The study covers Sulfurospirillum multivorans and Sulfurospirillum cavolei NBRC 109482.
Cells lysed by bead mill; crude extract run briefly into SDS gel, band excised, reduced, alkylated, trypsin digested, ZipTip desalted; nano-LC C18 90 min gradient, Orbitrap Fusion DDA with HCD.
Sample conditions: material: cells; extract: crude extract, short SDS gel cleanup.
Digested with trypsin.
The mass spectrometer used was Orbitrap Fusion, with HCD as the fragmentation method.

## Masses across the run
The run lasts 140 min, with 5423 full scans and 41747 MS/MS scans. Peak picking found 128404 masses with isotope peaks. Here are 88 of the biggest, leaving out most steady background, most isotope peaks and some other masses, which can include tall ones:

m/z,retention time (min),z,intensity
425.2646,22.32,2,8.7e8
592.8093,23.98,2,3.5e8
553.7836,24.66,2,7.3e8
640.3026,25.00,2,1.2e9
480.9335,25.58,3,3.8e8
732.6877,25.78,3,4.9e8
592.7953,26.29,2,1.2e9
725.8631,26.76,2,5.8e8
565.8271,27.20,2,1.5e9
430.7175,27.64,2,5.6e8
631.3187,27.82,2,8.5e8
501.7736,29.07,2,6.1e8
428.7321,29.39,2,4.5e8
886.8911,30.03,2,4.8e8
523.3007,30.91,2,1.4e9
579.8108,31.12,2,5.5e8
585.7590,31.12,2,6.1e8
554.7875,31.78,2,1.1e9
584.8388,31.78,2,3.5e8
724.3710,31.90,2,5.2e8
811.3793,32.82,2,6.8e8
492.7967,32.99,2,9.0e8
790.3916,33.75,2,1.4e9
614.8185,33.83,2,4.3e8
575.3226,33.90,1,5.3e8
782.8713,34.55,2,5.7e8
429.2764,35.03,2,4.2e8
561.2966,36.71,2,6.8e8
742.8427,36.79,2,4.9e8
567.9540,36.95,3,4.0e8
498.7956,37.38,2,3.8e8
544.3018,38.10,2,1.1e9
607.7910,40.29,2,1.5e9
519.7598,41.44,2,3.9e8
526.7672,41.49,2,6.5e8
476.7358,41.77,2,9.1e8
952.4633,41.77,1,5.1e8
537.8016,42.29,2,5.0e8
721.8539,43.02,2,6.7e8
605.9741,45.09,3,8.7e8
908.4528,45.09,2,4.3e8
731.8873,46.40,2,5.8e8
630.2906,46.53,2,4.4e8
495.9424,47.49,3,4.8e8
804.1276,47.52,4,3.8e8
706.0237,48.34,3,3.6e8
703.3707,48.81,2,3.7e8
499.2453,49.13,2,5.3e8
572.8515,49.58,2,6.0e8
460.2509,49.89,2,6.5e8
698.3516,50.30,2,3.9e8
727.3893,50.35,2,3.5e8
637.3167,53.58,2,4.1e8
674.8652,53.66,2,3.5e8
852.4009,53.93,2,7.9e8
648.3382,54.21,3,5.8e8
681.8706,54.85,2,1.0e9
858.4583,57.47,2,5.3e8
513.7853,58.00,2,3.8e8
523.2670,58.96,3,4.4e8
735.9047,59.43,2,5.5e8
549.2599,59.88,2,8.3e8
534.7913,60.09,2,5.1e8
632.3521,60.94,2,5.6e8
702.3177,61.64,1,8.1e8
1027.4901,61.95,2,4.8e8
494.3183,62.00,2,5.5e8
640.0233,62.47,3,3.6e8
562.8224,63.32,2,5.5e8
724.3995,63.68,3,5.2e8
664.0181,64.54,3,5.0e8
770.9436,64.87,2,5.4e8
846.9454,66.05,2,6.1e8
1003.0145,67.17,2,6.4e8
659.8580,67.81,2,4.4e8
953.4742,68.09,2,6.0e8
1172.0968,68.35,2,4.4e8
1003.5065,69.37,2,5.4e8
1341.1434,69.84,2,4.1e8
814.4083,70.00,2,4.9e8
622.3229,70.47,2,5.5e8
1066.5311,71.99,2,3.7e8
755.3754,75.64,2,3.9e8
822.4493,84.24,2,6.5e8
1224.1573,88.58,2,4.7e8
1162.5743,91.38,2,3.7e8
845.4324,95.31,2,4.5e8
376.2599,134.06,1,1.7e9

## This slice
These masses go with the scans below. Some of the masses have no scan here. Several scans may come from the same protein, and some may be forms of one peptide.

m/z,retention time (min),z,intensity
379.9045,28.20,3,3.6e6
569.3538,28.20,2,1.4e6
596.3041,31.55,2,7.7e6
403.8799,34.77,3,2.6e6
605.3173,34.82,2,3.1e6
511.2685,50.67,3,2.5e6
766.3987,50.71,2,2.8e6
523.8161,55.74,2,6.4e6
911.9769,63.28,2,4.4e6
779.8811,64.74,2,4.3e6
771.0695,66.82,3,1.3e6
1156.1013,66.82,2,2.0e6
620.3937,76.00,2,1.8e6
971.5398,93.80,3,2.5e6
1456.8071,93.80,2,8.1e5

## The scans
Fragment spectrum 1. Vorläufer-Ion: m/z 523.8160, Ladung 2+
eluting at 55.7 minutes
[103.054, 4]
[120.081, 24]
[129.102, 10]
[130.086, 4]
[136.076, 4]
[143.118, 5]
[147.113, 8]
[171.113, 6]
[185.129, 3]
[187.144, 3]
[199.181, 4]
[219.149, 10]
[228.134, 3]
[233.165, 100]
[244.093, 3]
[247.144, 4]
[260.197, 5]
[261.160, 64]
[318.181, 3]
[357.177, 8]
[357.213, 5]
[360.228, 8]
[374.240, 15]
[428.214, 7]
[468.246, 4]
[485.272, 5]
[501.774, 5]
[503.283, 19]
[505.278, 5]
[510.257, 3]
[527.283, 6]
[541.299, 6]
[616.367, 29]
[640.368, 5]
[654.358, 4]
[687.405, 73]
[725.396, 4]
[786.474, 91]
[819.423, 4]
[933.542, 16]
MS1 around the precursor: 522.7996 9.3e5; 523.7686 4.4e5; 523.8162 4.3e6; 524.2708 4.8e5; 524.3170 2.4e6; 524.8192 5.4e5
Potential peptides:
#1 LFVAIENLK (99%)
Matched peaks:
- F immonium, 120.081
- y1-H2O, 129.102
- y1-NH3, 130.086
- internal VA-CO, 143.118
- y1, 147.113
- internal VA, 171.113
- internal AI, 185.129
- internal FV-CO, 219.149
- internal NL, 228.134
- a2, 233.165
- internal EN, 244.093
- internal FV, 247.144
- y2, 260.197
- b2, 261.160
- internal FVA, 318.181
- internal IEN, 357.177
- y3-NH3, 357.213
- b3, 360.228
- y3, 374.240
- internal AIEN, 428.214
- y4-H2O, 485.272
- y4, 503.283
- y5, 616.367
- y6, 687.405
- y7, 786.474
- y8, 933.542

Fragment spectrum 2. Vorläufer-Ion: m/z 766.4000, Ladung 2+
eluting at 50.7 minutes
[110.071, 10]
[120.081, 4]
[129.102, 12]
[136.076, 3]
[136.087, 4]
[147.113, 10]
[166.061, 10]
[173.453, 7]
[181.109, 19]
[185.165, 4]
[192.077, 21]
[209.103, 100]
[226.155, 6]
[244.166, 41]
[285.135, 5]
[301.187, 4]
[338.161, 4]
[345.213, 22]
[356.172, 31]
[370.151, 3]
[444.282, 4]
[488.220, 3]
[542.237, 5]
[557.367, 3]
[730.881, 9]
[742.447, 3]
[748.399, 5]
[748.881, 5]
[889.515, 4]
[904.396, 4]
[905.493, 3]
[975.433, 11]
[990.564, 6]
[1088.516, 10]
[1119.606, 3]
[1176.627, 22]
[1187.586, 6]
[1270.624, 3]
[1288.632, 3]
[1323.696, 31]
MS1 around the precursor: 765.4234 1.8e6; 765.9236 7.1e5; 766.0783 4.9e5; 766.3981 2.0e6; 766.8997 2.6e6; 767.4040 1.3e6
Potential peptides:
#1 AHFGETFNALVTPK (99%)
Matched peaks:
- H immonium, 110.071
- F immonium, 120.081
- y1-H2O, 129.102
- y1, 147.113
- a2, 181.109
- b2, 209.103
- y2-H2O, 226.155
- y2, 244.166
- internal HF, 285.135
- b3-H2O, 338.161
- y3, 345.213
- b3, 356.172
- y4, 444.282
- b9^2+, 488.220
- b5, 542.237
- y5, 557.367
- y13^2+, 730.881
- y7, 742.447
- y8, 889.515
- b8, 904.396
- b9, 975.433
- y9, 990.564
- b10, 1088.516
- y10, 1119.606
- y11, 1176.627
- b11, 1187.586
- b12-H2O, 1270.624
- b12, 1288.632
- y12, 1323.696

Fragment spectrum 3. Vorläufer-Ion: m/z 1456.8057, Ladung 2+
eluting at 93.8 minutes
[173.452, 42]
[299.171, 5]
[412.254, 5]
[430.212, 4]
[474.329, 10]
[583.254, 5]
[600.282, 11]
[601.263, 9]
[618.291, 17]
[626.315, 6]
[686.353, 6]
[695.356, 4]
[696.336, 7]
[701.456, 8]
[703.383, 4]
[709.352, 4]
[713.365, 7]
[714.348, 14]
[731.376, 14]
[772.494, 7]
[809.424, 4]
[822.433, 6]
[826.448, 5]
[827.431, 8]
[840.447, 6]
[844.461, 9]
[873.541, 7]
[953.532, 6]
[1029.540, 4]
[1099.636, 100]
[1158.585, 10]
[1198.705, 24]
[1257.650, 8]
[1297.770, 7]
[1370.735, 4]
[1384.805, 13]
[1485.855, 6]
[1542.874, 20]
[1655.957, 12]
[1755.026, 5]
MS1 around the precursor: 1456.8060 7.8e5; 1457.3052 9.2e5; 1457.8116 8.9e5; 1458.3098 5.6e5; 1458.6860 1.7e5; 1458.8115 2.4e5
Potential peptides:
#1 STMLNALLGQEVLGTSVVPETANLTLIK (99%)
Matched peaks:
- internal LNA, 299.171
- internal LNAL, 412.254
- internal MLNA, 430.212
- y4, 474.329
- b6-H2O, 600.282
- b6-NH3, 601.263
- b6, 618.291
- internal PETANL, 626.315
- y6, 701.456
- a7, 703.383
- b7-H2O, 713.365
- b7-NH3, 714.348
- b7, 731.376
- y7, 772.494
- b8-H2O, 826.448
- b8-NH3, 827.431
- b8, 844.461
- y8, 873.541
- b10, 1029.540
- y10, 1099.636
- b11, 1158.585
- y11, 1198.705
- b12, 1257.650
- y12, 1297.770
- b13, 1370.735
- y13, 1384.805
- y14, 1485.855
- y15, 1542.874
- y16, 1655.957
- y17, 1755.026

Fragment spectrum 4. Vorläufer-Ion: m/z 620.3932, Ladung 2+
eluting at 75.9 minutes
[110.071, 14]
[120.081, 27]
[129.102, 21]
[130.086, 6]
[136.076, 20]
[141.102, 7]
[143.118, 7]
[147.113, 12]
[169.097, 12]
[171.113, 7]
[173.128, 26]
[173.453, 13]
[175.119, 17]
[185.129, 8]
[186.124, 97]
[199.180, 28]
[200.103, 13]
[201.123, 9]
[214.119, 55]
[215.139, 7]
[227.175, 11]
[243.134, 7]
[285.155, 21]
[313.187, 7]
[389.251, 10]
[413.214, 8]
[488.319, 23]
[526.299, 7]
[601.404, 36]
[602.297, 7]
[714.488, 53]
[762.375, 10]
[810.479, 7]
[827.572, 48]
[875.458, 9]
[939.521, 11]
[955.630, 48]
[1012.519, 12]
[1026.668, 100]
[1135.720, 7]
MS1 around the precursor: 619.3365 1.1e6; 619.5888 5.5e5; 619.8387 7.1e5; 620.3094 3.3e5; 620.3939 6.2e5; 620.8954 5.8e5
Potential peptides:
#1 NVAQLLIVITR (99%)
Matched peaks:
- internal VA-CO, 143.118
- internal VA, 171.113
- y1, 175.119
- a2, 186.124
- internal LL-CO, 199.180
- internal AQ, 200.103
- b2, 214.119
- internal IT, 215.139
- internal LL, 227.175
- b3, 285.155
- internal AQL, 313.187
- y3, 389.251
- b4, 413.214
- y4, 488.319
- b5, 526.299
- y5, 601.404
- y6, 714.488
- y7, 827.572
- y8, 955.630
- y9, 1026.668

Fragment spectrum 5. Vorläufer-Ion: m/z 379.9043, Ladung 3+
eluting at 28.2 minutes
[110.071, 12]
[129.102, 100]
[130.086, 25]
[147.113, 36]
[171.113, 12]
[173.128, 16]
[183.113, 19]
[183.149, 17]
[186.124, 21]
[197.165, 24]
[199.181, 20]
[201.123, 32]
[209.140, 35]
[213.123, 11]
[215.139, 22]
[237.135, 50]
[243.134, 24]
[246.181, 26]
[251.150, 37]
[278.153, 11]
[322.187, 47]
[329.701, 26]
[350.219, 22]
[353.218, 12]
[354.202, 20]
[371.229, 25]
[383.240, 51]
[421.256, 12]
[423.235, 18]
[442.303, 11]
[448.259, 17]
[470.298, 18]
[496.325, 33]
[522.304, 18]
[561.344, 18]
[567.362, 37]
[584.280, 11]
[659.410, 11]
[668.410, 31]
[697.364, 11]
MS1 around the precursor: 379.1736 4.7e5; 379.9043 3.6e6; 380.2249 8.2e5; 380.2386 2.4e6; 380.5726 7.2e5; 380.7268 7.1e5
Potential peptides:
#1 KIEVTALHVK (99%)
Matched peaks:
- H immonium, 110.071
- y1-H2O, 129.102
- y1-NH3, 130.086
- y1, 147.113
- y2, 246.181
- internal ALH, 322.187
- internal LHV, 350.219
- b3-H2O, 353.218
- b3-NH3, 354.202
- b3, 371.229
- y3, 383.240
- internal ALHV, 421.256
- internal TALH, 423.235
- a4, 442.303
- b4, 470.298
- y4, 496.325
- y5, 567.362
- y6, 668.410

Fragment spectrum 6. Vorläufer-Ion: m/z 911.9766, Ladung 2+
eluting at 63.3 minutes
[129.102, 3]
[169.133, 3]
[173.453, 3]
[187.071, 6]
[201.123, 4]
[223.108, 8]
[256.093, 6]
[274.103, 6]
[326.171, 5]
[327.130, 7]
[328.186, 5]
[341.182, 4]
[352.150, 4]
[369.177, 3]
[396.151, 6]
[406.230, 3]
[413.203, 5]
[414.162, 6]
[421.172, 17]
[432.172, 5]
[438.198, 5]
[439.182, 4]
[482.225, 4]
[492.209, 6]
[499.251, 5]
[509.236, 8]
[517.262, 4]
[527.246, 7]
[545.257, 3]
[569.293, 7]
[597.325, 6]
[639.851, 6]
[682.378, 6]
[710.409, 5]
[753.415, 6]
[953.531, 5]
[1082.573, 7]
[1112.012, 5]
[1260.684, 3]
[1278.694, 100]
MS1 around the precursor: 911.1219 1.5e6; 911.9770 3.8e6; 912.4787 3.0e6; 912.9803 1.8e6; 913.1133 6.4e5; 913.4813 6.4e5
Potential peptides:
#1 GESASIPVESLALYTSAK (99%)
Matched peaks:
- y1-H2O, 129.102
- b2, 187.071
- y2-NH3, 201.123
- b3-H2O, 256.093
- b3, 274.103
- internal PVE, 326.171
- b4-H2O, 327.130
- internal YTS, 352.150
- y4, 406.230
- internal PVES, 413.203
- b5-H2O, 414.162
- b5, 432.172
- a6, 517.262
- b6-H2O, 527.246
- b6, 545.257
- y5, 569.293
- internal PVESLA, 597.325
- y12^2+, 639.851
- y6, 682.378
- y7, 753.415
- y9, 953.531
- y10, 1082.573
- y12-H2O, 1260.684
- y12, 1278.694

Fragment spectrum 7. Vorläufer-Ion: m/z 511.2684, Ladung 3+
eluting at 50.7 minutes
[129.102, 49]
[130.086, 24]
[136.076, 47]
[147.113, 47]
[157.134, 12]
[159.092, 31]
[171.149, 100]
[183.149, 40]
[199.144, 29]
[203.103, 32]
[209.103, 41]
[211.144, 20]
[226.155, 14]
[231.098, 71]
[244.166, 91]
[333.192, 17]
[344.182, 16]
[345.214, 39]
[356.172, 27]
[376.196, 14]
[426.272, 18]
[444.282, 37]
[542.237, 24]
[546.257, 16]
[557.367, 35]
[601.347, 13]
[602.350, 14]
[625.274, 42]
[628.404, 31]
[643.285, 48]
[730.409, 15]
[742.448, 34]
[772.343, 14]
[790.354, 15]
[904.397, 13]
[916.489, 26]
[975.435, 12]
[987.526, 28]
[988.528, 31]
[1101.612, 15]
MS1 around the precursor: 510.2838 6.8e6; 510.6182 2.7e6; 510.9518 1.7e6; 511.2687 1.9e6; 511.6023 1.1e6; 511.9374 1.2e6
The same neutral mass as scan 2, at another charge and at about the same time. Shared peaks include that scan's b8, b9, y1, y2, y3, y4, y5 and y7.
Potential peptides:
#1 AHFGETFNALVTPK (99%)
Matched peaks:
- y1-H2O, 129.102
- y1-NH3, 130.086
- y1, 147.113
- internal ET-CO, 203.103
- b2, 209.103
- y2-H2O, 226.155
- internal ET, 231.098
- y2, 244.166
- y3, 345.214
- b3, 356.172
- y4-H2O, 426.272
- y4, 444.282
- b5, 542.237
- y5, 557.367
- b6-H2O, 625.274
- y6, 628.404
- b6, 643.285
- y7, 742.448
- b7-H2O, 772.343
- b7, 790.354
- b8, 904.397
- b9, 975.435

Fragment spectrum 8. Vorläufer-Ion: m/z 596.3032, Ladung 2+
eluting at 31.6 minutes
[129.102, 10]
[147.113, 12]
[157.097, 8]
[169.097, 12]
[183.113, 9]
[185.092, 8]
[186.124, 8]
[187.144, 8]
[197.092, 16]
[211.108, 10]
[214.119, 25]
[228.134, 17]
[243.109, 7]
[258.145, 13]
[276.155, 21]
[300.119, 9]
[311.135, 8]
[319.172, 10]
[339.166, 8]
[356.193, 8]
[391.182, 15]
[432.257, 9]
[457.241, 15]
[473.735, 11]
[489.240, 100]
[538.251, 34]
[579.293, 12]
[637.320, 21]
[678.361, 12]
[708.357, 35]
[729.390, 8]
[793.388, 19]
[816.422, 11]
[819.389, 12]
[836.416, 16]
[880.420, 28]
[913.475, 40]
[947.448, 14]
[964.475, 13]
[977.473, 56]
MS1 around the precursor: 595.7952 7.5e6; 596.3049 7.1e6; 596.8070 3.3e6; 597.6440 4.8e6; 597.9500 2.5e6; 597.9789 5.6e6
Potential peptides:
#1 LNQQAVFDEK (99%)
Matched peaks:
- y1-H2O, 129.102
- y1, 147.113
- b2-NH3, 211.108
- b2, 228.134
- y2-H2O, 258.145
- y2, 276.155
- b3-NH3, 339.166
- b3, 356.193
- y3, 391.182
- y8-H2O^2+, 473.735
- y4, 538.251
- y5, 637.320
- y6, 708.357
- y7-NH3, 819.389
- y7, 836.416
- y8-NH3, 947.448
- y8, 964.475

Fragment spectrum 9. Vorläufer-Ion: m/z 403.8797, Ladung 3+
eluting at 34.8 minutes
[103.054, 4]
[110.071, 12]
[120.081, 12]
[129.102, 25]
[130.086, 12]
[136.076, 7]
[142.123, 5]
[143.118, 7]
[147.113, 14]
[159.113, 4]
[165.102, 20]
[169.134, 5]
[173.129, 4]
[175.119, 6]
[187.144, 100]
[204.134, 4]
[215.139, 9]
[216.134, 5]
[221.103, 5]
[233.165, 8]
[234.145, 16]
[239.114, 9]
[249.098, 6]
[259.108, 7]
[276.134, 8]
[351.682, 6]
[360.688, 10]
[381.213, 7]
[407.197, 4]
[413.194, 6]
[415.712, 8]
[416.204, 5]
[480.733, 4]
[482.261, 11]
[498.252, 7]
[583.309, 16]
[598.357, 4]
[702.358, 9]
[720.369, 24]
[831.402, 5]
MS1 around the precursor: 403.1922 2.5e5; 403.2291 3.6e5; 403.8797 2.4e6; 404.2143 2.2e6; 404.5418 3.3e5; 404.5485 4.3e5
Potential peptides:
#1 TLFQHTTFSK (99%)
Matched peaks:
- H immonium, 110.071
- F immonium, 120.081
- y1-H2O, 129.102
- y1-NH3, 130.086
- y1, 147.113
- a2, 187.144
- b2, 215.139
- y2-H2O, 216.134
- internal HT-H2O, 221.103
- y2, 234.145
- internal HT, 239.114
- internal FQ, 276.134
- y6-H2O^2+, 351.682
- y6^2+, 360.688
- y3, 381.213
- internal FQH, 413.194
- y7-H2O^2+, 415.712
- y7-NH3^2+, 416.204
- y4, 482.261
- y8^2+, 498.252
- y5, 583.309
- y6-H2O, 702.358
- y6, 720.369
- y7-NH3, 831.402

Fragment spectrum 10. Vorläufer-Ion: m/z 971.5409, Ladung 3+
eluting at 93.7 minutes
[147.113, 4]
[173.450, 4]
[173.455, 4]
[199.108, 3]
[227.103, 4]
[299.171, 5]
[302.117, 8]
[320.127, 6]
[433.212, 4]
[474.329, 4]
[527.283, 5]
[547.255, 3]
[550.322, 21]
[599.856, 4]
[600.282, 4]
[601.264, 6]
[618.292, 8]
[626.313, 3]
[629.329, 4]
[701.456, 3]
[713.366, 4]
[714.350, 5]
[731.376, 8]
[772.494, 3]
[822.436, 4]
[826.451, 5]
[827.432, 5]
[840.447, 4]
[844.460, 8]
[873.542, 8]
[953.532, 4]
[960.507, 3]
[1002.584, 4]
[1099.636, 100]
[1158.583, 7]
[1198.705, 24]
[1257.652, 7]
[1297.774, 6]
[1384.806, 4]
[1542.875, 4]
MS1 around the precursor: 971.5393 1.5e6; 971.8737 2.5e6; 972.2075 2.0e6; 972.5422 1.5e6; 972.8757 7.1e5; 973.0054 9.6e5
The same neutral mass as scan 3, in a different charge state and at about the same time. Recurring here: that scan's y6, y7, y8, y10, y11, y12, y13 and y15.
Potential peptides:
#1 STMLNALLGQEVLGTSVVPETANLTLIK (99%)
Matched peaks:
- y1, 147.113
- internal PE-CO, 199.108
- internal PE, 227.103
- internal LNA, 299.171
- b3-H2O, 302.117
- b3, 320.127
- b4, 433.212
- y4, 474.329
- b5, 547.255
- y10^2+, 550.322
- y11^2+, 599.856
- b6-H2O, 600.282
- b6-NH3, 601.264
- b6, 618.292
- internal PETANL, 626.313
- y6, 701.456
- b7-H2O, 713.366
- b7-NH3, 714.350
- b7, 731.376
- y7, 772.494
- b8-H2O, 826.451
- b8-NH3, 827.432
- b8, 844.460
- y8, 873.542
- y9, 1002.584
- y10, 1099.636
- b11, 1158.583
- y11, 1198.705
- b12, 1257.652
- y12, 1297.774
- y13, 1384.806
- y15, 1542.875

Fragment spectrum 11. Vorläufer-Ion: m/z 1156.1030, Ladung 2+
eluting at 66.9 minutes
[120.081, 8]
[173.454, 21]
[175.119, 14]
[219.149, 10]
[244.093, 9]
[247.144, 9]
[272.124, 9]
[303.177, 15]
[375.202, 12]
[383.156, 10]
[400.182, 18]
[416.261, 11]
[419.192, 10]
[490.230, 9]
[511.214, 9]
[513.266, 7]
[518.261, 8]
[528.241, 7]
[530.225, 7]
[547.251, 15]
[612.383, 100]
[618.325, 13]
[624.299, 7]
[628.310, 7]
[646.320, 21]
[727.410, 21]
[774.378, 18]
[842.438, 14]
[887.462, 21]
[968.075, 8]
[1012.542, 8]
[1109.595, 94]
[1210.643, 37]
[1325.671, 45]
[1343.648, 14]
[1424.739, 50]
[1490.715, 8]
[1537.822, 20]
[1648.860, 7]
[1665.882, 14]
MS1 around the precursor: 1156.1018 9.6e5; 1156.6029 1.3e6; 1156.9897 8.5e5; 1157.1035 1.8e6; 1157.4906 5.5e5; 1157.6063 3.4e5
Potential peptides:
#1 FVQDGVQIVDTPGLDDPVIQR (99%)
Matched peaks:
- F immonium, 120.081
- y1, 175.119
- a2, 219.149
- internal QD, 244.093
- b2, 247.144
- internal DGV, 272.124
- y2, 303.177
- b3, 375.202
- internal VQDG, 400.182
- y3, 416.261
- b4, 490.230
- b5-NH3, 530.225
- b5, 547.251
- y5, 612.383
- a6, 618.325
- b6-H2O, 628.310
- b6, 646.320
- y6, 727.410
- b7, 774.378
- y7, 842.438
- b8, 887.462
- y9, 1012.542
- y10, 1109.595
- y11, 1210.643
- y12, 1325.671
- y13, 1424.739
- y14, 1537.822
- y15-NH3, 1648.860
- y15, 1665.882

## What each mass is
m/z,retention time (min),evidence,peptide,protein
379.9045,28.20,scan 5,KIEVTALHVK,Dynamin-like domain-containing protein (A0AA86DXA7)
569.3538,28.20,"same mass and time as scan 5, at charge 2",KIEVTALHVK,Dynamin-like domain-containing protein (A0AA86DXA7)
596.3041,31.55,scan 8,LNQQAVFDEK,Dynamin-like domain-containing protein (A0AA86DXA7)
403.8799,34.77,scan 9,TLFQHTTFSK,Dynamin-like domain-containing protein (A0AA86DXA7)
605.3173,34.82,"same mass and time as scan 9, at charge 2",TLFQHTTFSK,Dynamin-like domain-containing protein (A0AA86DXA7)
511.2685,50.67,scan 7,AHFGETFNALVTPK,Dynamin-like domain-containing protein (A0AA86DXA7)
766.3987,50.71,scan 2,AHFGETFNALVTPK,Dynamin-like domain-containing protein (A0AA86DXA7)
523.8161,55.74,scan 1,LFVAIENLK,Dynamin-like domain-containing protein (A0AA86DXA7)
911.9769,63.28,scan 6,GESASIPVESLALYTSAK,Dynamin-like domain-containing protein (A0AA86DXA7)
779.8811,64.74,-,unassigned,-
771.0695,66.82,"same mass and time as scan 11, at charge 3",FVQDGVQIVDTPGLDDPVIQR,Dynamin-like domain-containing protein (A0AA86DXA7)
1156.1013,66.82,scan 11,FVQDGVQIVDTPGLDDPVIQR,Dynamin-like domain-containing protein (A0AA86DXA7)
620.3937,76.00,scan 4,NVAQLLIVITR,Dynamin-like domain-containing protein (A0AA86DXA7)
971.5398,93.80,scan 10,STMLNALLGQEVLGTSVVPETANLTLIK,Dynamin-like domain-containing protein (A0AA86DXA7)
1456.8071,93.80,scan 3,STMLNALLGQEVLGTSVVPETANLTLIK,Dynamin-like domain-containing protein (A0AA86DXA7)

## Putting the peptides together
- Scans 1, 2, 3, 4, 5, 6, 7, 8, 9, 10 and 11: 9 peptides of Dynamin-like domain-containing protein (SMUL_0553, A0AA86DXA7). These scans cover residues 16-25, 71-80, 138-147, 163-171, 208-235, 274-305, 325-345 and 385-395 of its 790 residues.